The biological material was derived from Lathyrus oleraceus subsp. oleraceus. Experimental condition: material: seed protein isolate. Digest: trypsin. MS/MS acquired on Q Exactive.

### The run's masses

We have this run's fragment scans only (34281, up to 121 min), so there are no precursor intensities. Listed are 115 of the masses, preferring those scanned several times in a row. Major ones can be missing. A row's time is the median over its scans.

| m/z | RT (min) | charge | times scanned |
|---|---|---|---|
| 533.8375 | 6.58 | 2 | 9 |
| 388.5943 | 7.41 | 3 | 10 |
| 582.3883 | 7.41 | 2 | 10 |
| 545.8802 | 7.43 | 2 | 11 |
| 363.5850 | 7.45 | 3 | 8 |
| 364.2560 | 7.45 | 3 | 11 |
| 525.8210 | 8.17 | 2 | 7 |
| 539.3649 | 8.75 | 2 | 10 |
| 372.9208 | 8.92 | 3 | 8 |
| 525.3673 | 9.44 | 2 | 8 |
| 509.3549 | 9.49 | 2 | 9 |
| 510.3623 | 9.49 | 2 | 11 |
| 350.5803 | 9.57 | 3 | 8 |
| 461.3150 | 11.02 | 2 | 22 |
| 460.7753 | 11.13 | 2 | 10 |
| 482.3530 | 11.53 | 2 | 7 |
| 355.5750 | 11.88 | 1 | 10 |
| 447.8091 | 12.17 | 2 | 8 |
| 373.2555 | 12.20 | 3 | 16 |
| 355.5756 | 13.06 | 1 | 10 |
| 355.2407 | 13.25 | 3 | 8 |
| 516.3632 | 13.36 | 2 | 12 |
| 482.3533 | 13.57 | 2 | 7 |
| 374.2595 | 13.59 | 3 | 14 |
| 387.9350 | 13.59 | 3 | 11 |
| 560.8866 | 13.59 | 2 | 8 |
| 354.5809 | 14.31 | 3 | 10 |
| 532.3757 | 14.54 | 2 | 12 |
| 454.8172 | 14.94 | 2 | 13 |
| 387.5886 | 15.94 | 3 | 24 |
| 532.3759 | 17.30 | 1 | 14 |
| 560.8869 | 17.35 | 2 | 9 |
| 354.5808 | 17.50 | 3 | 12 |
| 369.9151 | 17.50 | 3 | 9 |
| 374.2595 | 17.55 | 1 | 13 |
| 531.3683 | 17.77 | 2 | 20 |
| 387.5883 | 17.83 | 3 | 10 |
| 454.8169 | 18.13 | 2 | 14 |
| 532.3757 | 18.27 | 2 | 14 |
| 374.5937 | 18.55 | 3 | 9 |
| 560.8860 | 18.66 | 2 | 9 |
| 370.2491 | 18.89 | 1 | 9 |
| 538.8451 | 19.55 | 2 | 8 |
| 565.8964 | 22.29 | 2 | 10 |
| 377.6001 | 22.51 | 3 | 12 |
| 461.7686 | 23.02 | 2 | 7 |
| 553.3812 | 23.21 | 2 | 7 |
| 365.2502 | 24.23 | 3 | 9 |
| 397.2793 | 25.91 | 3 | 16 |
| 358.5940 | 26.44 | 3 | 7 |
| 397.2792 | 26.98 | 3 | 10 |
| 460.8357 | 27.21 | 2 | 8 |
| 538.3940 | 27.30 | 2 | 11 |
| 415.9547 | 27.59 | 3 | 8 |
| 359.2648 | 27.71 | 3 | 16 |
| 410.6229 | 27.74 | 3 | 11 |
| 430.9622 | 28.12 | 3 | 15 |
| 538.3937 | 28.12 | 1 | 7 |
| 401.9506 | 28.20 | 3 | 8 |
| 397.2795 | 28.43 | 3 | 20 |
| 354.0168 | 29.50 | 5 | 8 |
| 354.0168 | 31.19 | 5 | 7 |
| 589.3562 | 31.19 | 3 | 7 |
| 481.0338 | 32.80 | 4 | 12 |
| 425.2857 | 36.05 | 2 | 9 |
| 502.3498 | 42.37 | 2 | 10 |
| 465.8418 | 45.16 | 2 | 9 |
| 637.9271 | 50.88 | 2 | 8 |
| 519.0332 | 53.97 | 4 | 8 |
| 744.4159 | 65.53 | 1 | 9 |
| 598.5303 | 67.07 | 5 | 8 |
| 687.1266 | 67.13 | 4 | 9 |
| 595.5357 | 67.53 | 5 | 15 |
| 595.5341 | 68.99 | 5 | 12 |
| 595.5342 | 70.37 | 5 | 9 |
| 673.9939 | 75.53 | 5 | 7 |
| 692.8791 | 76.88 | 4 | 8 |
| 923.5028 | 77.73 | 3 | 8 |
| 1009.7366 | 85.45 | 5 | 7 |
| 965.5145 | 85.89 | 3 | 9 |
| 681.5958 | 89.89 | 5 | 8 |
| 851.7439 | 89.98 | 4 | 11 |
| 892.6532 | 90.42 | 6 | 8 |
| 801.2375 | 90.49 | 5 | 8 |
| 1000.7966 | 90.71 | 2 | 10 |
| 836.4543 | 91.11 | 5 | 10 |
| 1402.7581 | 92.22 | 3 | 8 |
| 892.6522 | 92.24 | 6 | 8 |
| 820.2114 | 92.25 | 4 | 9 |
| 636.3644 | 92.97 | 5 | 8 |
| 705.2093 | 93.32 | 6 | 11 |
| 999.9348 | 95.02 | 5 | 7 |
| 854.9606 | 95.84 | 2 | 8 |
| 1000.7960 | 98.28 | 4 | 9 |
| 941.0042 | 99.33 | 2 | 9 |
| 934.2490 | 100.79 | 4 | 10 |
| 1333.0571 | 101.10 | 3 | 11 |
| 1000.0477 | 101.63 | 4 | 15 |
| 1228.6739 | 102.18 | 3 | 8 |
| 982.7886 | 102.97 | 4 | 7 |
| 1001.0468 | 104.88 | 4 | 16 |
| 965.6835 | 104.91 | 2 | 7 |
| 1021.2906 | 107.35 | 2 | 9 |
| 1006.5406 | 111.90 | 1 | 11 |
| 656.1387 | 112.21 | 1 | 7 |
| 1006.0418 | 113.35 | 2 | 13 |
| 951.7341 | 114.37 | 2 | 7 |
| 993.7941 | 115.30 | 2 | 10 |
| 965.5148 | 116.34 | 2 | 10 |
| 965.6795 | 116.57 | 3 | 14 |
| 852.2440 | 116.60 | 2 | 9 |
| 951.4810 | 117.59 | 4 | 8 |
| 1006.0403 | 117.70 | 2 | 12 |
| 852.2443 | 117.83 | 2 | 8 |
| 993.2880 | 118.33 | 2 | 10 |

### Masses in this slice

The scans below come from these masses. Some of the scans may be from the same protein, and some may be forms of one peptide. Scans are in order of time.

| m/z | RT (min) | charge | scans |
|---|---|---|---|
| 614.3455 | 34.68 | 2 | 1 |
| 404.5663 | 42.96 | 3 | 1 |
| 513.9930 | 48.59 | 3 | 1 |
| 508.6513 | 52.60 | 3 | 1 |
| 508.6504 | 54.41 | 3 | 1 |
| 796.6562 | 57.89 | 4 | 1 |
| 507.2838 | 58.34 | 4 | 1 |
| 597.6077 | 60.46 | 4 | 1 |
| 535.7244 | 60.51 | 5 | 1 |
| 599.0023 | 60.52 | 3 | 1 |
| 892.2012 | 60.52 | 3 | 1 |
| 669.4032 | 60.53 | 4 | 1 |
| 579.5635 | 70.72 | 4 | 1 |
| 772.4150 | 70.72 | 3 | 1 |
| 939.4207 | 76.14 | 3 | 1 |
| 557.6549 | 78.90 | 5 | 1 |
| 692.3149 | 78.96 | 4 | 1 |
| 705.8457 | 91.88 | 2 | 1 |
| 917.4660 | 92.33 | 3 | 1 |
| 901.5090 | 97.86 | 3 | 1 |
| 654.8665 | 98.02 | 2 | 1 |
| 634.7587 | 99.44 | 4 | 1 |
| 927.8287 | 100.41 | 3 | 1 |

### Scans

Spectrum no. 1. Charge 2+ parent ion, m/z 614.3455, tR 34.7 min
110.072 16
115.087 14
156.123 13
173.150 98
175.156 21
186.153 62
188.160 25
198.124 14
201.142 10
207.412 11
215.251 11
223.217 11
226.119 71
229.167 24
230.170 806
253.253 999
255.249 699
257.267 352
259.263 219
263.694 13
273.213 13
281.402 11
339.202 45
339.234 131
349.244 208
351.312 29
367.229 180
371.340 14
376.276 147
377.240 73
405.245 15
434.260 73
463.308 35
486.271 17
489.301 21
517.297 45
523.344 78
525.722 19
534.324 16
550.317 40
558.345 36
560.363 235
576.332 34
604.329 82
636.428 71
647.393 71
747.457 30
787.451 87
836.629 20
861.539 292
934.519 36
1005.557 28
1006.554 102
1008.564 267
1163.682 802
Peak identities: 376.276 [y1 +K(+229.16)], 463.308 [y2 +S], 560.363 [y3 +P], 647.393 [y4 +S], 377.240 [b1 +(+229.16)-F], 434.260 [b2 +G], 787.451 [y6-CH4SO], 517.297 [b3-CH4SO], 604.329 [b4-CH4SO], 349.244 [a1], 230.170 [whole tag]
Candidates, best first:
1. (+229.16)-FGM(+15.99)SPSK(+229.16) (fairly confident)
Protein: Cell division control protein 48 E (KIW84_061976, A0A9D5A326)

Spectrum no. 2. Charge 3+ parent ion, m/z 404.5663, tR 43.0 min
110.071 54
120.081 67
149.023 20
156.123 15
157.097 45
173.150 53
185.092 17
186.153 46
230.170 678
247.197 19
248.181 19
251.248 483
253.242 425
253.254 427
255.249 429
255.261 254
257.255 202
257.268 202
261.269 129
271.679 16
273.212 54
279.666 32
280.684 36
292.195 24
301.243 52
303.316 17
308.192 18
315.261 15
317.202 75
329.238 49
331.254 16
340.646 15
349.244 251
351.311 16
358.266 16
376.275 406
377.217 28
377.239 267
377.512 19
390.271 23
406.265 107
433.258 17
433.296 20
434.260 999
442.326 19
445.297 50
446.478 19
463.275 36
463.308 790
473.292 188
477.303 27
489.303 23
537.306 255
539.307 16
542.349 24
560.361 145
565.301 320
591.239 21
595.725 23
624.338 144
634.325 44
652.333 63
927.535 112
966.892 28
Against scan 1, this peptide measures about 16.00 Da lighter. Shared peaks include scan 1's b1, b2, y1, y2 and y3.
Peak identities: 376.275 [y1 +K(+229.16)], 463.308 [y2 +S], 560.361 [y3 +P], 280.684 [y3^2], 377.239 [b1 +(+229.16)-F], 434.260 [b2 +G], 565.301 [b3 +M], 652.333 [b4 +S], 358.266 [y1-H2O], 445.297 [y2-H2O], 542.349 [y3-H2O], 271.679 [y3-H2O^2], 634.325 [b4-H2O], 349.244 [a1], 406.265 [a2], 537.306 [a3], 624.338 [a4], 157.097 [int. SP-CO], 185.092 [int. SP], 120.081 [imm F], 230.170 [whole tag]
Candidates, best first:
1. (+229.16)-FGMSPSK(+229.16) (confident)
Protein: Cell division control protein 48 E (KIW84_061976, A0A9D5A326)

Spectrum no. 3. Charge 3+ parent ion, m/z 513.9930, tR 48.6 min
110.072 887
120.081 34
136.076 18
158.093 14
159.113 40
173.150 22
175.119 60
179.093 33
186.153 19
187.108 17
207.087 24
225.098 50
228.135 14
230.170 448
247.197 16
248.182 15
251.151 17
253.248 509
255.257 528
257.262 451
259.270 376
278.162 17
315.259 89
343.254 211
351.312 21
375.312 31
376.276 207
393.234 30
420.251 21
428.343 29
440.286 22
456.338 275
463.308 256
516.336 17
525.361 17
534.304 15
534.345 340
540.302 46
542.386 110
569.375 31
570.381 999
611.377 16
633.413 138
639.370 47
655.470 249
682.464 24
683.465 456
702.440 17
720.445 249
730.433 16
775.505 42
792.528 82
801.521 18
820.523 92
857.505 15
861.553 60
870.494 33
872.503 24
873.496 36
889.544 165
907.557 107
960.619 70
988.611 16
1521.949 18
Peak identities: 376.276 [y1 +K(+229.16)], 463.308 [y2 +S], 534.345 [y3 +A], 633.413 [y4 +V], 720.445 [y5 +S], 857.505 [y6 +H], 343.254 [b1 +(+229.16)-L], 456.338 [b2 +L], 570.381 [b3 +N], 683.465 [b4 +L], 820.523 [b5 +H], 907.557 [b6 +S], 516.336 [y3-H2O], 702.440 [y5-H2O], 420.251 [y6-H2O^2], 534.304 [y8-NH3^2], 889.544 [b6-H2O], 988.611 [b7-H2O], 315.259 [a1], 428.343 [a2], 542.386 [a3], 655.470 [a4], 792.528 [a5], 159.113 [int. SV-CO], 187.108 [int. SV], 207.087 [int. HS-H2O], 225.098 [int. HS], 228.135 [int. LN], 251.151 [int. LH], 110.072 [imm H], 230.170 [whole tag]
Candidates, best first:
1. (+229.16)-LLNLHSVASK(+229.16) (confident)
Protein: Ferritin (KIW84_021040, A0A9D4YB96)

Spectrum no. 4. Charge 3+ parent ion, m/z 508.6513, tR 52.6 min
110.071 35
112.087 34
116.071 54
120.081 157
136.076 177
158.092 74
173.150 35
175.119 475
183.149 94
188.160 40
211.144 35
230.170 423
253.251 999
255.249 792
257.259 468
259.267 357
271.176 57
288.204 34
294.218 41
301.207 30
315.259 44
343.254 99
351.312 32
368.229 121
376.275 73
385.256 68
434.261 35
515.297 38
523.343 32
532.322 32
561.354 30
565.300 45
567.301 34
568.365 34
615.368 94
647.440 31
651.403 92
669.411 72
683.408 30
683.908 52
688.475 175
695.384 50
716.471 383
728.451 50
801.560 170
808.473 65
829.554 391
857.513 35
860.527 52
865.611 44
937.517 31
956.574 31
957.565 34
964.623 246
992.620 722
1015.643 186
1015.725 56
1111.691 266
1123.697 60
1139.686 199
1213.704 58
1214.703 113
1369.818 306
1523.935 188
Peak identities: 175.119 [y1 +R], 288.204 [y2 +L], 385.256 [y3 +P], 532.322 [y4 +F], 695.384 [y5 +Y], 808.473 [y6 +I], 937.517 [y7 +E], 294.218 [b1^2 +(+229.16)-K(+229.16)], 716.471 [b2 +E], 829.554 [b3 +I], 992.620 [b4 +Y], 1139.686 [b5 +F], 158.092 [y1-NH3], 271.176 [y2-NH3], 368.229 [y3-NH3], 515.297 [y4-NH3], 688.475 [a2], 801.560 [a3], 964.623 [a4], 1111.691 [a5], 1523.935 [parent], 112.087 [imm R-NH3], 120.081 [imm F], 136.076 [imm Y], 230.170 [whole tag]
Candidates, best first:
1. (+229.16)-K(+229.16)EIYFPLR (confident)
Protein: 60S ribosomal protein L35 (KIW84_061856, A0A9D5A7H5)

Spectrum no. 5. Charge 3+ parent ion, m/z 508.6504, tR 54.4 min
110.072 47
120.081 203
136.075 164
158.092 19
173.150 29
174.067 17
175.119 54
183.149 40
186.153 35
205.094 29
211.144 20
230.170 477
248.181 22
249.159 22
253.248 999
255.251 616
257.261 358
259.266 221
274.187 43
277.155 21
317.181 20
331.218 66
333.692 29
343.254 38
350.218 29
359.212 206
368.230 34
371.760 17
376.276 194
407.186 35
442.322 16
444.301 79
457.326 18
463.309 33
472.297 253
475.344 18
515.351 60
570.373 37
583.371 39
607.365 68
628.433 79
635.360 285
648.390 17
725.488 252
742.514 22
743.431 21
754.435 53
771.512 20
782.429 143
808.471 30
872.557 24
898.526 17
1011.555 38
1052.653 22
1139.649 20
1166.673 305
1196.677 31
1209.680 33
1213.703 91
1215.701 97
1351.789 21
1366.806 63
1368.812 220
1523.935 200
Peak identities: 376.276 [y1 +K(+229.16)], 742.514 [y4 +PLR], 371.760 [y4^2], 1052.653 [y6 +YF], 583.371 [y7^2 +I], 359.212 [b1 +(+229.16)-E], 472.297 [b2 +I], 635.360 [b3 +Y], 782.429 [b4 +F], 515.351 [y2-NH3], 628.433 [y3-NH3], 725.488 [y4-NH3], 872.557 [y5-NH3], 331.218 [a1], 444.301 [a2], 607.365 [a3], 754.435 [a4], 1523.935 [parent], 120.081 [imm F], 136.075 [imm Y], 230.170 [whole tag]
Candidates, best first:
1. (+229.16)-EIYFPLRK(+229.16) (confident)
Protein: 60S ribosomal protein L35 (KIW84_061856, A0A9D5A7H5)

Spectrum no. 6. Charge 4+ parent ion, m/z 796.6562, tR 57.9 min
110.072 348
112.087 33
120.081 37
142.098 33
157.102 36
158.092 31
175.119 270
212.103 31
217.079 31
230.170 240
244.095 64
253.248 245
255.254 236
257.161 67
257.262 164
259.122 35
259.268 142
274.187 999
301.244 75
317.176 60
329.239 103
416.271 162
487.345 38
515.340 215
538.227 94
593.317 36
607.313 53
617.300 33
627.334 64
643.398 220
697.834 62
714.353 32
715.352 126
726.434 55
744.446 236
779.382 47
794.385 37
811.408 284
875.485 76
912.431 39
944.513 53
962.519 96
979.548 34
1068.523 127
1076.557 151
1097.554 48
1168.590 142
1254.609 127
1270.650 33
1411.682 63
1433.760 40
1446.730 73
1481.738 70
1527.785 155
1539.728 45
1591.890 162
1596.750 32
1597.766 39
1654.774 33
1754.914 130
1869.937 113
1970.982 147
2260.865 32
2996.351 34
Peak identities: 175.119 [y1 +R], 274.187 [y2 +V], 617.300 [y6], 714.353 [y7 +P], 811.408 [y8 +P], 1527.785 [y14], 1754.914 [y16 +QV], 1869.937 [y17 +D], 1970.982 [y18 +T], 329.239 [b1 +(+229.16)-V], 416.271 [b2 +S], 515.340 [b3 +V], 643.398 [b4 +Q], 744.446 [b5 +T], 875.485 [b6 +M], 962.519 [b7 +S], 1076.557 [b8 +N], 607.313 [b9^2 +H], 715.352 [b11^2 +TD], 779.382 [b12^2 +Q], 158.092 [y1-NH3], 257.161 [y2-NH3], 794.385 [y8-NH3], 1097.554 [y10-NH3], 1168.590 [y11-NH3], 726.434 [b5-H2O], 944.513 [b7-H2O], 1411.682 [b11-H2O], 301.244 [a1], 487.345 [a3], 212.103 [int. PGG], 244.095 [int. DQ], 538.227 [int. PPGGND], 110.072 [imm H], 112.087 [imm R-NH3], 120.081 [imm F], 230.170 [whole tag]
Candidates, best first:
1. (+229.16)-VSVQTMSNHTDQVWGVAFRPPGGNDVR (confident)
Protein: WD repeat-containing protein vip3 (KIW84_040615, A0A9D5AR19)

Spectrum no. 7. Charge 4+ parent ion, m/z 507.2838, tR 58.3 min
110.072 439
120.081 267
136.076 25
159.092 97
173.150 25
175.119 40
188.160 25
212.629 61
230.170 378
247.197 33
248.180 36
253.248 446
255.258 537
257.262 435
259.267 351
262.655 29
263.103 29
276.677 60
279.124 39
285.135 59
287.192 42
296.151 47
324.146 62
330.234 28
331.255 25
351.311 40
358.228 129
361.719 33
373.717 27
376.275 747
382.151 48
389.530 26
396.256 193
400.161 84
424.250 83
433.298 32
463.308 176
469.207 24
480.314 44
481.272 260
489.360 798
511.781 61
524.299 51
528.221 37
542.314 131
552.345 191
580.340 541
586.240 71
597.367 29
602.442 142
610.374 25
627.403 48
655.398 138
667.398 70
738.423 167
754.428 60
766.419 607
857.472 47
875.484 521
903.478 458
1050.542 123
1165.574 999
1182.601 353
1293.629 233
Peak identities: 376.275 [y1 +K(+229.16)], 489.360 [y2 +L], 602.442 [y3 +L], 287.192 [b1 +(+229.16)-G], 424.250 [b2 +H], 212.629 [b2^2], 481.272 [b3 +G], 580.340 [b4 +V], 766.419 [b5 +W], 903.478 [b6 +H], 1050.542 [b7 +F], 1165.574 [b8 +D], 1293.629 [b9 +Q], 396.256 [a2], 552.345 [a4], 738.423 [a5], 875.484 [a6], 263.103 [int. FD], 285.135 [int. HF], 296.151 [int. WH-CO], 324.146 [int. WH], 400.161 [int. HFD], 528.221 [int. HFDQ], 586.240 [int. WHFD], 110.072 [imm H], 120.081 [imm F], 159.092 [imm W], 230.170 [whole tag]
Candidates, best first:
1. (+229.16)-GHGVWHFDQMLLK(+229.16) (confident)
Protein: Ferritin (KIW84_021040, A0A9D4YB96)

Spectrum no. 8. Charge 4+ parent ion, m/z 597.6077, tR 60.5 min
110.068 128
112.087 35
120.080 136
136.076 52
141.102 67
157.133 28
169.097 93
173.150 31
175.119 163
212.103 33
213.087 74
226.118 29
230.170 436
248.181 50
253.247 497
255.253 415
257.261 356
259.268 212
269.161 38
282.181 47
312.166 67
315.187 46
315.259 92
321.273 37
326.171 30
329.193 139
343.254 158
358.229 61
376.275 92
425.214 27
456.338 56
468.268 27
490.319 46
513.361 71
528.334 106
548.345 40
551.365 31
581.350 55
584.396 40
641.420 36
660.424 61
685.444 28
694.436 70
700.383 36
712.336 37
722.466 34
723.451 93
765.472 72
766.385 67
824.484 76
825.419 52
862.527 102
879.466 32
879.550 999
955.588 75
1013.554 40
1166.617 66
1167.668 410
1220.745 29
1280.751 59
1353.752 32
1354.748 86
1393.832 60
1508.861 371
Peak identities: 175.119 [y1 +R], 329.193 [y3 +PG], 879.550 [y8], 1220.745 [y11 +IID], 343.254 [b1 +(+229.16)-I], 456.338 [b2 +I], 513.361 [b3 +G], 584.396 [b4 +A], 685.444 [b5 +T], 955.588 [b7 +NR], 1167.668 [b9 +PD], 1280.751 [b10 +I], 1393.832 [b11 +I], 1508.861 [b12 +D], 312.166 [y3-NH3], 468.268 [y4-NH3], 581.350 [y5-NH3], 694.436 [y6-NH3], 765.472 [y7-NH3], 862.527 [y8-NH3], 315.259 [a1], 141.102 [int. PA-CO], 169.097 [int. PA], 213.087 [int. PD], 282.181 [int. PAL], 326.171 [int. PDI], 551.365 [int. PALLR], 112.087 [imm R-NH3], 230.170 [whole tag]
Candidates, best first:
1. (+229.16)-IIGATNRPDIIDPALLRPGR (confident)
Protein: Cell division control protein 48 E (KIW84_061976, A0A9D5A326)

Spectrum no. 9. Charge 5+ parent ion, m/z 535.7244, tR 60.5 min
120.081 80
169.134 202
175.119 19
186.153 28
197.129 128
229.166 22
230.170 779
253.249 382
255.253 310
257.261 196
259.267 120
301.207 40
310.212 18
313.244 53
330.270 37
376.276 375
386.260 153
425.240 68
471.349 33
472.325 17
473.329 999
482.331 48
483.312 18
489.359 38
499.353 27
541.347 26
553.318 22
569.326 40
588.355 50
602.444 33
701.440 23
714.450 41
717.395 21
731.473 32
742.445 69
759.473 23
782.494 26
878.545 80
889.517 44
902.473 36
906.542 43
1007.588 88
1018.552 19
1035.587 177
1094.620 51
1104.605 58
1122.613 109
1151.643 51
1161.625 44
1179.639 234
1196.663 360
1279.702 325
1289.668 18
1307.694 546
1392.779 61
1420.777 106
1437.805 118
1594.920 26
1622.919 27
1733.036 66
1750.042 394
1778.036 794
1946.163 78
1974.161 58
Peak identities: 376.276 [y1 +K(+229.16)], 473.329 [y2 +P], 588.355 [y3 +D], 701.440 [y4 +L], 499.353 [b2 +(+229.16)-LR], 759.473 [b4 +PY], 906.542 [b5 +F], 1035.587 [b6 +E], 1122.613 [b7 +S], 1179.639 [b8 +G], 1307.694 [b9 +Q], 1420.777 [b10 +L], 1778.036 [b11 +K(+229.16)], 889.517 [b11^2], 1974.161 [b13 +PV], 782.494 [y5-H2O], 482.331 [b2-NH3], 742.445 [b4-NH3], 1018.552 [b6-NH3], 1104.605 [b7-H2O], 1161.625 [b8-H2O], 731.473 [a4], 878.545 [a5], 1007.588 [a6], 1094.620 [a7], 1151.643 [a8], 1279.702 [a9], 1392.779 [a10], 1750.042 [a11], 1946.163 [a13], 169.134 [int. PV-CO], 197.129 [int. PV], 310.212 [int. PVL], 425.240 [int. PVLD], 471.349 [int. LK(+229.16)], 120.081 [imm F], 230.170 [whole tag]
Candidates, best first:
1. (+229.16)-LRPYFESGQLK(+229.16)PVLDPK(+229.16) (confident)
Protein: Enoyl reductase (ER) domain-containing protein (KIW84_012628, A0A9D5BI80)

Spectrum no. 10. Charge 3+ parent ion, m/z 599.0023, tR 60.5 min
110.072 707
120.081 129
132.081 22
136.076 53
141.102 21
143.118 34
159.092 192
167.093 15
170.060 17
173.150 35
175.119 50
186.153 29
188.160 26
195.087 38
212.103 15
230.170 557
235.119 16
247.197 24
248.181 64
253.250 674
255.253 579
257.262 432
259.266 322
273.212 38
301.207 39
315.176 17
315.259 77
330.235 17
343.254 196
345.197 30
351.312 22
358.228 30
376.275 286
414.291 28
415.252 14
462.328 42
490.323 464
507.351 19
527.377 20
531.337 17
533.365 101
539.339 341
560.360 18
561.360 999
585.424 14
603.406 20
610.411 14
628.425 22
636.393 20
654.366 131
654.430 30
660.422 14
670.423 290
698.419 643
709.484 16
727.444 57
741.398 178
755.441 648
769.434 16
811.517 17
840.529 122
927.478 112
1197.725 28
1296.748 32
Peak identities: 376.275 [y1 +K(+229.16)], 539.339 [y2 +Y], 654.366 [y3 +D], 741.398 [y4 +S], 927.478 [y5 +W], 343.254 [b1 +(+229.16)-L], 490.323 [b2 +F], 561.360 [b3 +A], 698.419 [b4 +H], 755.441 [b5 +G], 315.259 [a1], 462.328 [a2], 533.365 [a3], 670.423 [a4], 727.444 [a5], 167.093 [int. HG-CO], 195.087 [int. HG], 110.072 [imm H], 120.081 [imm F], 136.076 [imm Y], 159.092 [imm W], 230.170 [whole tag]
Candidates, best first:
1. (+229.16)-LFAHGIWSDYK(+229.16) (confident)
Protein: COP9 signalosome complex subunit 7 (KIW84_033278, A0A9D4XY34)

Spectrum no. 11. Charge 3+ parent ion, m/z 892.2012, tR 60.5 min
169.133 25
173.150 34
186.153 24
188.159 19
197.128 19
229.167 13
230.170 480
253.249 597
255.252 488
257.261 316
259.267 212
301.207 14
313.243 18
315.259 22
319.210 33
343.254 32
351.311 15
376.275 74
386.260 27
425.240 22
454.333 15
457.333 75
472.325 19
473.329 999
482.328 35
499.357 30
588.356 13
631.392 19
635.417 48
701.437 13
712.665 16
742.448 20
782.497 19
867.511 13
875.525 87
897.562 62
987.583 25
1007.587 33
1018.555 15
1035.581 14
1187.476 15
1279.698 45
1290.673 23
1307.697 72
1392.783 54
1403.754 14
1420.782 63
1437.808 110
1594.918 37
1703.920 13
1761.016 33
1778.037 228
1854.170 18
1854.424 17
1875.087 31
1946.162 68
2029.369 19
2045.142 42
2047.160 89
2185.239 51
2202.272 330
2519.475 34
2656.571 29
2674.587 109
The same neutral mass as scan 9, in a different charge state and at about the same time. The peaks in common include that scan's b6, b9, b10, b11, y1, y2, y3 and y4.
Peak identities: 376.275 [y1 +K(+229.16)], 473.329 [y2 +P], 588.356 [y3 +D], 701.437 [y4 +L], 897.562 [y6 +PV], 343.254 [b1 +(+229.16)-L], 499.357 [b2 +R], 1035.581 [b6], 1307.697 [b9 +SGQ], 1420.782 [b10 +L], 1778.037 [b11 +K(+229.16)], 1875.087 [b12 +P], 987.583 [b13^2 +V], 2202.272 [b15 +LD], 782.497 [y5-H2O], 482.328 [b2-NH3], 742.448 [b4-NH3], 1018.555 [b6-NH3], 1290.673 [b9-NH3], 1403.754 [b10-NH3], 1761.016 [b11-NH3], 2185.239 [b15-NH3], 315.259 [a1], 1007.587 [a6], 1279.698 [a9], 1392.783 [a10], 2674.587 [parent], 425.240 [int. PVLD], 230.170 [whole tag]
Candidates, best first:
1. (+229.16)-LRPYFESGQLK(+229.16)PVLDPK(+229.16) (confident)
Protein: Enoyl reductase (ER) domain-containing protein (KIW84_012628, A0A9D5BI80)

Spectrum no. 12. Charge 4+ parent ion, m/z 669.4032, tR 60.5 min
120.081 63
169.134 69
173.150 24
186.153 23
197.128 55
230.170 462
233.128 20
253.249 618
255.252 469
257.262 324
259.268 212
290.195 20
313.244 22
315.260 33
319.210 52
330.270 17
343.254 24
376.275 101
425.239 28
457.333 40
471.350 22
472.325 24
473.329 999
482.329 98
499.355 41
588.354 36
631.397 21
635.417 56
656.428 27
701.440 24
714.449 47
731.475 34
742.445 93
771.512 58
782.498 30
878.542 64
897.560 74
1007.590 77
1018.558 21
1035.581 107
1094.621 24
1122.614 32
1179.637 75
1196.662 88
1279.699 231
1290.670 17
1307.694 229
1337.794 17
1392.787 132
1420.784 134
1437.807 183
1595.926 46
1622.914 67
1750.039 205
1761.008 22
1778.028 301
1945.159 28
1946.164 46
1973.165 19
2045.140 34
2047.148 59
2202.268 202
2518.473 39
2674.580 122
Same neutral mass as scan 9, in a different charge state and at about the same time. Recurring here: scan 9's b8, b9, b10, b11, y1, y2, y3 and y4.
Peak identities: 376.275 [y1 +K(+229.16)], 473.329 [y2 +P], 588.354 [y3 +D], 701.440 [y4 +L], 897.560 [y6 +PV], 343.254 [b1 +(+229.16)-L], 499.355 [b2 +R], 1035.581 [b6], 1122.614 [b7 +S], 1179.637 [b8 +G], 1307.694 [b9 +Q], 1420.784 [b10 +L], 1778.028 [b11 +K(+229.16)], 2202.268 [b15], 782.498 [y5-H2O], 482.329 [b2-NH3], 290.195 [b3-NH3^2], 742.445 [b4-NH3], 1018.558 [b6-NH3], 1290.670 [b9-NH3], 1761.008 [b11-NH3], 315.260 [a1], 1007.590 [a6], 1094.621 [a7], 1279.699 [a9], 1392.787 [a10], 1750.039 [a11], 1337.794 [parent^2], 2674.580 [parent], 425.239 [int. PVLD], 656.428 [int. GQLK(+229.16)], 120.081 [imm F], 230.170 [whole tag]
Candidates, best first:
1. (+229.16)-LRPYFESGQLK(+229.16)PVLDPK(+229.16) (confident)
Protein: Enoyl reductase (ER) domain-containing protein (KIW84_012628, A0A9D5BI80)

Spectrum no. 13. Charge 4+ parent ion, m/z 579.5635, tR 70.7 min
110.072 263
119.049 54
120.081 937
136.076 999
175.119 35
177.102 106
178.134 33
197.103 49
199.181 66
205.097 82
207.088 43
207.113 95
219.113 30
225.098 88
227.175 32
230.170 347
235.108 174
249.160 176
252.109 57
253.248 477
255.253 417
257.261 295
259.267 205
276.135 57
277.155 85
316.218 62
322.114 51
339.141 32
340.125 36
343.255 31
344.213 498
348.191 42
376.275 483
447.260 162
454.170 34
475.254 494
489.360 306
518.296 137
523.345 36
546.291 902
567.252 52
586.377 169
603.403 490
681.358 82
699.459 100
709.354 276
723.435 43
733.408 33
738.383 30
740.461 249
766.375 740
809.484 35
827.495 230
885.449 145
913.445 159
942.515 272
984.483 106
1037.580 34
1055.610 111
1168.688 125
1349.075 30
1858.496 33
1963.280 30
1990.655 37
Peak identities: 376.275 [y1 +K(+229.16)], 489.360 [y2 +L], 603.403 [y3 +N], 740.461 [y4 +H], 827.495 [y5 +S], 942.515 [y6 +D], 1055.610 [y7 +I], 1168.688 [y8 +L], 344.213 [b1 +(+229.16)-N], 475.254 [b2 +M], 546.291 [b3 +A], 709.354 [b4 +Y], 766.375 [b5 +G], 913.445 [b6 +F], 984.483 [b7 +A], 586.377 [y3-NH3], 723.435 [y4-NH3], 809.484 [y5-H2O], 316.218 [a1], 447.260 [a2], 518.296 [a3], 681.358 [a4], 738.383 [a5], 885.449 [a6], 177.102 [int. GF-CO], 197.103 [int. SH-CO], 199.181 [int. LI-CO], 205.097 [int. GF], 207.088 [int. SH-H2O], 207.113 [int. AY-CO], 219.113 [int. FA], 225.098 [int. SH], 227.175 [int. LI], 235.108 [int. AY], 249.160 [int. YL-CO], 252.109 [int. HN], 276.135 [int. GFA], 277.155 [int. YL], 322.114 [int. DSH-H2O], 339.141 [int. SHN], 340.125 [int. DSH], 348.191 [int. AYL], 454.170 [int. DSHN], 110.072 [imm H], 120.081 [imm F], 136.076 [imm Y], 230.170 [whole tag]
Candidates, best first:
1. (+229.16)-NMAYGFAYLIDSHNLK(+229.16) (confident)
Protein: Nicotinamidase 2 (KIW84_063161, A0A9D4W6Y5)

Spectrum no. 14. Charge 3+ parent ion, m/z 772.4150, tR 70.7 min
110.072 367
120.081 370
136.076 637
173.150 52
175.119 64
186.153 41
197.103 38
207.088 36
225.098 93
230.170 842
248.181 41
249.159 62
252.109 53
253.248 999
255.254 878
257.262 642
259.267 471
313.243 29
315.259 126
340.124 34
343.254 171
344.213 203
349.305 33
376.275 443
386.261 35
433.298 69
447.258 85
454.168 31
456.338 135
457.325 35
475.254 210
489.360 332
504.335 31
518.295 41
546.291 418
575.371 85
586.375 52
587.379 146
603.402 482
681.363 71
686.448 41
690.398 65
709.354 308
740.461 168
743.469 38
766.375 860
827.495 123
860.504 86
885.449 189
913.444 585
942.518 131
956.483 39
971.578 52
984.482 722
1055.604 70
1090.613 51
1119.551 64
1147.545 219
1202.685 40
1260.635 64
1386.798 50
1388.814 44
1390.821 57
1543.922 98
The same neutral mass as scan 13, at another charge and at about the same time. Shared peaks include that scan's b7, y1, y2, y3, y4, y5, y6 and y7.
Peak identities: 376.275 [y1 +K(+229.16)], 489.360 [y2 +L], 603.402 [y3 +N], 740.461 [y4 +H], 827.495 [y5 +S], 942.518 [y6 +D], 1055.604 [y7 +I], 344.213 [b1 +(+229.16)-N], 475.254 [b2 +M], 546.291 [b3 +A], 709.354 [b4 +Y], 766.375 [b5 +G], 913.444 [b6 +F], 984.482 [b7 +A], 1147.545 [b8 +Y], 1260.635 [b9 +L], 586.375 [y3-NH3], 447.258 [a2], 518.295 [a3], 681.363 [a4], 885.449 [a6], 956.483 [a7], 1119.551 [a8], 197.103 [int. SH-CO], 207.088 [int. SH-H2O], 225.098 [int. SH], 252.109 [int. HN], 340.124 [int. DSH], 454.168 [int. DSHN], 110.072 [imm H], 120.081 [imm F], 136.076 [imm Y], 230.170 [whole tag]
Candidates, best first:
1. (+229.16)-NMAYGFAYLIDSHNLK(+229.16) (confident)
Protein: Nicotinamidase 2 (KIW84_063161, A0A9D4W6Y5)

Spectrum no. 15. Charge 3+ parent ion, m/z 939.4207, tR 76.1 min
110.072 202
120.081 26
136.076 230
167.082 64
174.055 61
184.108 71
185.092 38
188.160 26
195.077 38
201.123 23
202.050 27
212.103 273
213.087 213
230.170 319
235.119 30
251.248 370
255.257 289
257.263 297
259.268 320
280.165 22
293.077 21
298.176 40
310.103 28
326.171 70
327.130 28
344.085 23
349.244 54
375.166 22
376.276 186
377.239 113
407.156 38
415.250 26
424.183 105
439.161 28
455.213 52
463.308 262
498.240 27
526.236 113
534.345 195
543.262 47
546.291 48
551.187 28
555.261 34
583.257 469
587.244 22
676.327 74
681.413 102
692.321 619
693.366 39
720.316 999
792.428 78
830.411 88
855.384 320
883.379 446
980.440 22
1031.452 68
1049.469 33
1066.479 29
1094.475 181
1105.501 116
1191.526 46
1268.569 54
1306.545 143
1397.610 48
Peak identities: 376.276 [y1 +K[+229.1629]], 463.308 [y2 +S], 534.345 [y3 +A], 681.413 [y4 +F], 830.411 [y5 +C[+45.9877]], 1105.501 [y7 +GW[+31.9898]], 1268.569 [y8 +Y], 1397.610 [y9 +E], 377.239 [b1 +[+229.1629]-F], 526.236 [b2 +C[+45.9877]], 583.257 [b3 +G], 720.316 [b4 +H], 883.379 [b5 +Y], 980.440 [b6 +P], 1094.475 [b7 +N], 1191.526 [b8 +P], 1306.545 [b9 +D], 1031.452 [y6-NH3], 349.244 [a1], 498.240 [a2], 555.261 [a3], 692.321 [a4], 855.384 [a5], 1066.479 [a7], 184.108 [int. PN-CO], 185.092 [int. PD-CO], 212.103 [int. PN], 213.087 [int. PD], 326.171 [int. PDI], 327.130 [int. NPD], 344.085 [int. C[+45.9877]GH], 375.166 [int. YPN], 424.183 [int. PNPD], 439.161 [int. YGW[+31.9898]], 455.213 [int. PDIE], 110.072 [imm H], 120.081 [imm F], 136.076 [imm Y], 230.170 [whole tag]
Candidates, best first:
1. [+229.1629]-FC[+45.9877]GHYPNPDIEYGW[+31.9898]C[+45.9877]FASK[+229.1629] (tentative)
Protein: Albumin-1 A (P62926), if the peptide is right

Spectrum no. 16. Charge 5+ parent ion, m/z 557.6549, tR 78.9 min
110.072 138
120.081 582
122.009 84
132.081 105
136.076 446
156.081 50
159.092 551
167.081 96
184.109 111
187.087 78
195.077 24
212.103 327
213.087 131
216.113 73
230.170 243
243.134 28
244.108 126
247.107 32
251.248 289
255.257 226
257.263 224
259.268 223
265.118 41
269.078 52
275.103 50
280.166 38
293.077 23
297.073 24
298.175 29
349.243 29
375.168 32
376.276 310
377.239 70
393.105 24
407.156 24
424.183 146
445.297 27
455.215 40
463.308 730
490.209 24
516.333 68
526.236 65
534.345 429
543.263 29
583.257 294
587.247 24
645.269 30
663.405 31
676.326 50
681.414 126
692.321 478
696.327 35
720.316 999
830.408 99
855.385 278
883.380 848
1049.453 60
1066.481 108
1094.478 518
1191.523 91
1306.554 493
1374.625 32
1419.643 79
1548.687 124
Peak identities: 376.276 [y1 +K[+229.1629]], 463.308 [y2 +S], 534.345 [y3 +A], 681.414 [y4 +F], 830.408 [y5 +C[+45.9877]], 377.239 [b1 +[+229.1629]-F], 526.236 [b2 +C[+45.9877]], 583.257 [b3 +G], 720.316 [b4 +H], 883.380 [b5 +Y], 1094.478 [b7 +PN], 1191.523 [b8 +P], 1306.554 [b9 +D], 1419.643 [b10 +I], 1548.687 [b11 +E], 445.297 [y2-H2O], 516.333 [y3-H2O], 663.405 [y4-H2O], 645.269 [b9-NH3^2], 349.243 [a1], 692.321 [a4], 855.385 [a5], 1066.481 [a7], 184.109 [int. PN-CO], 212.103 [int. PN], 213.087 [int. PD], 216.113 [int. GW-CO], 243.134 [int. IE], 244.108 [int. GW], 269.078 [int. C[+45.9877]F-CO], 297.073 [int. C[+45.9877]F], 375.168 [int. YPN], 393.105 [int. GWC[+45.9877]], 424.183 [int. PNPD], 455.215 [int. PDIE], 110.072 [imm H], 120.081 [imm F], 136.076 [imm Y], 159.092 [imm W], 230.170 [whole tag]
Candidates, best first:
1. [+229.1629]-FC[+45.9877]GHYPNPDIEYGWC[+45.9877]FASK[+229.1629] (fairly confident)
Protein: Albumin-1 A (P62926)

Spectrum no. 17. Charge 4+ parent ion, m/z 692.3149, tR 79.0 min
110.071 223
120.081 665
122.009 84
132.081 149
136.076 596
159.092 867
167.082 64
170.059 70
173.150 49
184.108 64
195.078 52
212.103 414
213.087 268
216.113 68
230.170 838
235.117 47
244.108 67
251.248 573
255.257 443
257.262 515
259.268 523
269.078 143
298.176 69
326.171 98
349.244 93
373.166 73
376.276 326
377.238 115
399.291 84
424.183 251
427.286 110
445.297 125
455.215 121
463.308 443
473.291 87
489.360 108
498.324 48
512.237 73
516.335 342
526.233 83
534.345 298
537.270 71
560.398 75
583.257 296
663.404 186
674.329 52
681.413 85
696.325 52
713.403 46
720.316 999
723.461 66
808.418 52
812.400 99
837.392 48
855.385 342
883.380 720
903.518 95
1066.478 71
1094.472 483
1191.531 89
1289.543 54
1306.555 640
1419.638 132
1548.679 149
Peak identities: no assignments
Candidates, best first: unidentified

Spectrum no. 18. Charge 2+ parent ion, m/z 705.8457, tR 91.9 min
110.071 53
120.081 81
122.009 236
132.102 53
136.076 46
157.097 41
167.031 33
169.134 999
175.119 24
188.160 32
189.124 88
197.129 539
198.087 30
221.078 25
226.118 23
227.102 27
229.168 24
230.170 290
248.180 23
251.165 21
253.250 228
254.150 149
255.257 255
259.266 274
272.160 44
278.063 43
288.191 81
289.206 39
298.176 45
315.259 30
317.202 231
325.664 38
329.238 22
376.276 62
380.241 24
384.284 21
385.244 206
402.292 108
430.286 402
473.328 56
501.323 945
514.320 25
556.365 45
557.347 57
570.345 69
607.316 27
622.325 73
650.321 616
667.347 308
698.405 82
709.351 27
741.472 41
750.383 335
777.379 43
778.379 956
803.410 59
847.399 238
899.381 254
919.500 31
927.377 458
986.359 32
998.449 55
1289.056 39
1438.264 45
Peak identities: 132.102 [y1 +L], 189.124 [y2 +G], 288.191 [y3 +V], 385.244 [y4 +P], 317.202 [b1 +[+229.1629]-S], 430.286 [b2 +L], 501.323 [b3 +A], 650.321 [b4 +C[+45.9877]], 778.379 [b5 +Q], 927.377 [b6 +C[+45.9877]], 289.206 [a1], 402.292 [a2], 473.328 [a3], 622.325 [a4], 750.383 [a5], 899.381 [a6], 157.097 [int. VG], 169.134 [int. VP-CO], 197.129 [int. VP], 254.150 [int. PVG], 278.063 [int. C[+45.9877]Q], 230.170 [whole tag]
Candidates, best first:
1. [+229.1629]-SLAC[+45.9877]QC[+45.9877]VPVGL (fairly confident)
Protein: a variant or close relative of Albumin-1 A (P62926)

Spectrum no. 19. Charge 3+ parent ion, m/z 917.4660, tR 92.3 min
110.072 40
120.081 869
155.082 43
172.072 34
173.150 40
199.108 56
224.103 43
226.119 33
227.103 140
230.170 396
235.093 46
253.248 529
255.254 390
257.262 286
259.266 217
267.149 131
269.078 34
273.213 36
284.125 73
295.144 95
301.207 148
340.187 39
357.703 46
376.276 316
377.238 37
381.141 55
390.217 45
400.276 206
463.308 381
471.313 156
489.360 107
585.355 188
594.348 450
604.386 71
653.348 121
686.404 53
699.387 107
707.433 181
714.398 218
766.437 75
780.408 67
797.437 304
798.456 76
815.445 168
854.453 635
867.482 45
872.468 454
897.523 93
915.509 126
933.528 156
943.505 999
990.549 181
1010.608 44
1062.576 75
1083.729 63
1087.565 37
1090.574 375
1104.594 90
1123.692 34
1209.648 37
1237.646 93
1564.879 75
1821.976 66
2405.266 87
Peak identities: 376.276 [y1 +K[+229.1629]], 463.308 [y2 +S], 594.348 [y3 +M], 707.433 [y4 +I], 933.528 [y6 +PE], 990.549 [y7 +G], 1104.594 [y8 +N], 301.207 [b1 +[+229.1629]-A], 400.276 [b2 +V], 471.313 [b3 +A], 585.355 [b4 +N], 714.398 [b5 +E], 815.445 [b6 +T], 872.468 [b7 +G], 943.505 [b8 +A], 1090.574 [b9 +F], 1237.646 [b10 +F], 915.509 [y6-H2O], 1087.565 [y8-NH3], 797.437 [b6-H2O], 854.453 [b7-H2O], 273.213 [a1], 686.404 [a5], 1062.576 [a9], 1209.648 [a10], 155.082 [int. GP], 172.072 [int. NG], 199.108 [int. PE-CO], 227.103 [int. PE], 267.149 [int. FF-CO], 284.125 [int. GPE], 295.144 [int. FF], 340.187 [int. PEI], 120.081 [imm F], 230.170 [whole tag]
Candidates, best first:
1. [+229.1629]-AVANETGAFFFC[+45.9877]INGPEIMSK[+229.1629] (fairly confident)
Protein: Cell division control protein 48 E (KIW84_061976, A0A9D5A326)

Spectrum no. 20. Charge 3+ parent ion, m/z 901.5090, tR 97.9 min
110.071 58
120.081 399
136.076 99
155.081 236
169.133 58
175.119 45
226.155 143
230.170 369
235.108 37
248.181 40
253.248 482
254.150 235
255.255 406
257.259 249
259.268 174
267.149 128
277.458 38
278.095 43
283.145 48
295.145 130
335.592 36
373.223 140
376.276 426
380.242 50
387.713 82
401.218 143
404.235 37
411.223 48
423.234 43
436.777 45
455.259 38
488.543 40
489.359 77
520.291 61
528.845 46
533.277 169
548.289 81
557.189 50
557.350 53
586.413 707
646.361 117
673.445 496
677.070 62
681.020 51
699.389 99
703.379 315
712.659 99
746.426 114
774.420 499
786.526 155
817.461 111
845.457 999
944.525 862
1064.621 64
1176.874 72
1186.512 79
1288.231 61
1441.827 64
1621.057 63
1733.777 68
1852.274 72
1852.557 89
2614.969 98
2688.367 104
Peak identities: 376.276 [y1 +K(+229.16)], 489.359 [y2 +I], 586.413 [y3 +P], 673.445 [y4 +S], 786.526 [y5 +I], 1064.621 [y7 +YD], 404.235 [b2 +(+229.16)-SS], 533.277 [b3 +E], 646.361 [b4 +L], 703.379 [b5 +G], 774.420 [b6 +A], 845.457 [b7 +A], 944.525 [b8 +V], 746.426 [a6], 817.461 [a7], 155.081 [int. PG], 254.150 [int. VPG], 267.149 [int. FF-CO], 295.145 [int. FF], 401.218 [int. PGVF], 548.289 [int. PGVFF], 120.081 [imm F], 136.076 [imm Y], 230.170 [whole tag]
Candidates, best first:
1. (+229.16)-SSELGAAVPGVFFFYDISPIK(+229.16) (fairly confident)
Protein: Endoplasmic reticulum-Golgi intermediate compartment protein 3-like (KIW84_072491, A0A9D4VNJ1)

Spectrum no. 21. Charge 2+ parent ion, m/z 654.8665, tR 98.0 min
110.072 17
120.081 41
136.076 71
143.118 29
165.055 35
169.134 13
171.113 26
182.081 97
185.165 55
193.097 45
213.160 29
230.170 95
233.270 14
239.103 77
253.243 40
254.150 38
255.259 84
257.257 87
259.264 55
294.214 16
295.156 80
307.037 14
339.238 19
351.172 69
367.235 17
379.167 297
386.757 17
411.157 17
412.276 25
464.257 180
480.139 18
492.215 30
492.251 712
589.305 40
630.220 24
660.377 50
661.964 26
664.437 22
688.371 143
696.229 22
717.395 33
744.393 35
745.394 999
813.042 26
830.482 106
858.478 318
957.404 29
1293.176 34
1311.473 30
Peak identities: 182.081 [y1 +Y], 239.103 [y2 +G], 379.167 [b1 +[+229.1629]-C[+45.9877]], 492.251 [b2 +I], 589.305 [b3 +P], 688.371 [b4 +V], 745.394 [b5 +G], 858.478 [b6 +L], 351.172 [a1], 464.257 [a2], 660.377 [a4], 717.395 [a5], 830.482 [a6], 143.118 [int. GL-CO], 171.113 [int. GL], 185.165 [int. LV-CO], 213.160 [int. LV], 254.150 [int. PVG], 367.235 [int. IPVG], 136.076 [imm Y], 230.170 [whole tag]
Candidates, best first:
1. [+229.1629]-C[+45.9877]IPVGLVIGY (fairly confident)
Protein: a variant or close relative of Albumin-1 A (P62926)

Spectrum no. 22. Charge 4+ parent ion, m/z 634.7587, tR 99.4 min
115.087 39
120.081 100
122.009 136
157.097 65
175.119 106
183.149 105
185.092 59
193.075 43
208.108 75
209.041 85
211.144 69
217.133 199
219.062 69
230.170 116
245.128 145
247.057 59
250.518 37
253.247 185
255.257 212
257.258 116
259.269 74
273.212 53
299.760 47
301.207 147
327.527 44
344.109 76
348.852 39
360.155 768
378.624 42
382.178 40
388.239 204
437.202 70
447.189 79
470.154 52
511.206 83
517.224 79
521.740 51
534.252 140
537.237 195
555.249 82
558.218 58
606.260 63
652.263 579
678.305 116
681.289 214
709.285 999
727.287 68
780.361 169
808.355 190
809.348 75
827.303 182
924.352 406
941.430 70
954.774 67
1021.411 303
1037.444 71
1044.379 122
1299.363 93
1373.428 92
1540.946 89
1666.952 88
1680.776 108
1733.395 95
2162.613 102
Peak identities: 175.119 [y1 +R], 437.202 [y3 +LC[+45.9877]], 534.252 [y4 +P], 678.305 [y6 +GS], 827.303 [y7 +C[+45.9877]], 924.352 [y8 +P], 1021.411 [y9 +P], 511.206 [y9^2], 301.207 [b1 +[+229.1629]-A], 388.239 [b2 +S], 537.237 [b3 +C[+45.9877]], 517.224 [y4-NH3], 273.212 [a1], 344.109 [int. PPC[+45.9877]], 360.155 [int. PFD], 447.189 [int. SPFD], 120.081 [imm F], 230.170 [whole tag]
Candidates, best first:
1. [+229.1629]-ASC[+45.9877]NGVC[+45.9877]SPFDIPPC[+45.9877]GSPLC[+45.9877]R (fairly confident)
Protein: a variant or close relative of Albumin-1 A (P62926)

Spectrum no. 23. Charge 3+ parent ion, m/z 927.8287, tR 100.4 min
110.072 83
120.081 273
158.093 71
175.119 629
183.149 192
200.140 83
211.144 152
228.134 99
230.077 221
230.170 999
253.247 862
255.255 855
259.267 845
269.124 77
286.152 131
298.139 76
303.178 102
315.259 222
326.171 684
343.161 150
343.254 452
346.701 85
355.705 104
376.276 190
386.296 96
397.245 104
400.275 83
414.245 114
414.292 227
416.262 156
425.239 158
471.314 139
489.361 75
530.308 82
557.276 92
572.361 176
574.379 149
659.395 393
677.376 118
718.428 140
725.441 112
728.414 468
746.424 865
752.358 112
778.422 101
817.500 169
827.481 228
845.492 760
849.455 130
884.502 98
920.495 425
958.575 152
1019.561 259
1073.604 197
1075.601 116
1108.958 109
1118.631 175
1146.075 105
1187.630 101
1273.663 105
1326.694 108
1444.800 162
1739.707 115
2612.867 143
Peak identities: no assignments
Candidates, best first: no peptide assigned

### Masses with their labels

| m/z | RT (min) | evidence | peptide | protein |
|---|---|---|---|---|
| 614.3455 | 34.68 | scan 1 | (+229.16)-FGM(+15.99)SPSK(+229.16) | Cell division control protein 48 E (A0A9D5A326) |
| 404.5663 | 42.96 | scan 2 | (+229.16)-FGMSPSK(+229.16) | Cell division control protein 48 E (A0A9D5A326) |
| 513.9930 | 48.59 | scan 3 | (+229.16)-LLNLHSVASK(+229.16) | Ferritin (A0A9D4YB96) |
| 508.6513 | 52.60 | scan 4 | (+229.16)-K(+229.16)EIYFPLR | 60S ribosomal protein L35 (A0A9D5A7H5) |
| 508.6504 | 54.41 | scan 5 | (+229.16)-EIYFPLRK(+229.16) | 60S ribosomal protein L35 (A0A9D5A7H5) |
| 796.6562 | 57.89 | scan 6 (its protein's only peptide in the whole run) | (+229.16)-VSVQTMSNHTDQVWGVAFRPPGGNDVR | WD repeat-containing protein vip3 (A0A9D5AR19) (rests on one peptide) |
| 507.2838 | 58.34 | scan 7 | (+229.16)-GHGVWHFDQMLLK(+229.16) | Ferritin (A0A9D4YB96) |
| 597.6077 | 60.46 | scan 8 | (+229.16)-IIGATNRPDIIDPALLRPGR | Cell division control protein 48 E (A0A9D5A326) |
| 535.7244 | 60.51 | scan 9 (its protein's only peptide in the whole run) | (+229.16)-LRPYFESGQLK(+229.16)PVLDPK(+229.16) | Enoyl reductase (ER) domain-containing protein (A0A9D5BI80) (rests on one peptide) |
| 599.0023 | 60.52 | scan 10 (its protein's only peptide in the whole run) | (+229.16)-LFAHGIWSDYK(+229.16) | COP9 signalosome complex subunit 7 (A0A9D4XY34) (rests on one peptide) |
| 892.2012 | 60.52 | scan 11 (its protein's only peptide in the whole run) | (+229.16)-LRPYFESGQLK(+229.16)PVLDPK(+229.16) | Enoyl reductase (ER) domain-containing protein (A0A9D5BI80) (rests on one peptide) |
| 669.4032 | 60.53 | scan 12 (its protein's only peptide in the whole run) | (+229.16)-LRPYFESGQLK(+229.16)PVLDPK(+229.16) | Enoyl reductase (ER) domain-containing protein (A0A9D5BI80) (rests on one peptide) |
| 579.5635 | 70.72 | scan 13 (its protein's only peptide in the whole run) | (+229.16)-NMAYGFAYLIDSHNLK(+229.16) | Nicotinamidase 2 (A0A9D4W6Y5) (rests on one peptide) |
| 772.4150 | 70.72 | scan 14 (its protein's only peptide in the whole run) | (+229.16)-NMAYGFAYLIDSHNLK(+229.16) | Nicotinamidase 2 (A0A9D4W6Y5) (rests on one peptide) |
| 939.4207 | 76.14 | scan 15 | [+229.1629]-FC[+45.9877]GHYPNPDIEYGW[+31.9898]C[+45.9877]FASK[+229.1629] (only a guess) | Albumin-1 A (P62926), if the peptide is right |
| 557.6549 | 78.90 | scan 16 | [+229.1629]-FC[+45.9877]GHYPNPDIEYGWC[+45.9877]FASK[+229.1629] | Albumin-1 A (P62926) |
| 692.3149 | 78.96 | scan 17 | unassigned | - |
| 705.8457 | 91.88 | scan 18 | [+229.1629]-SLAC[+45.9877]QC[+45.9877]VPVGL | a variant or close relative of Albumin-1 A (P62926) |
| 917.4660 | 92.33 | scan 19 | [+229.1629]-AVANETGAFFFC[+45.9877]INGPEIMSK[+229.1629] | Cell division control protein 48 E (A0A9D5A326) |
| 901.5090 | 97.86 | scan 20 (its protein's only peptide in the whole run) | (+229.16)-SSELGAAVPGVFFFYDISPIK(+229.16) | Endoplasmic reticulum-Golgi intermediate compartment protein 3-like (A0A9D4VNJ1) (rests on one peptide) |
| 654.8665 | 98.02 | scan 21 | [+229.1629]-C[+45.9877]IPVGLVIGY | a variant or close relative of Albumin-1 A (P62926) |
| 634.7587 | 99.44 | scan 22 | [+229.1629]-ASC[+45.9877]NGVC[+45.9877]SPFDIPPC[+45.9877]GSPLC[+45.9877]R | a variant or close relative of Albumin-1 A (P62926) |
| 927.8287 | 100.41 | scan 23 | unassigned | - |

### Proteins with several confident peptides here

- Scans 1, 2, 8 and 19: 3 peptides of Cell division control protein 48 E (KIW84_061976, A0A9D5A326). These scans cover residues 261-281, 510-516 and 623-642 of its 808 residues.
- Scans 3 and 7: 2 peptides of Ferritin (KIW84_021040, A0A9D4YB96). These scans cover residues 224-233 and 271-283 of its 289 residues.
- Scans 4 and 5: 2 peptides of 60S ribosomal protein L35 (KIW84_061856, A0A9D5A7H5). These scans cover residues 110-118 of its 123 residues.
- Scans 16, 18, 21 and 22: 4 peptides of Albumin-1 A (P62926) or of its close relatives. Scan 15 may belong here too.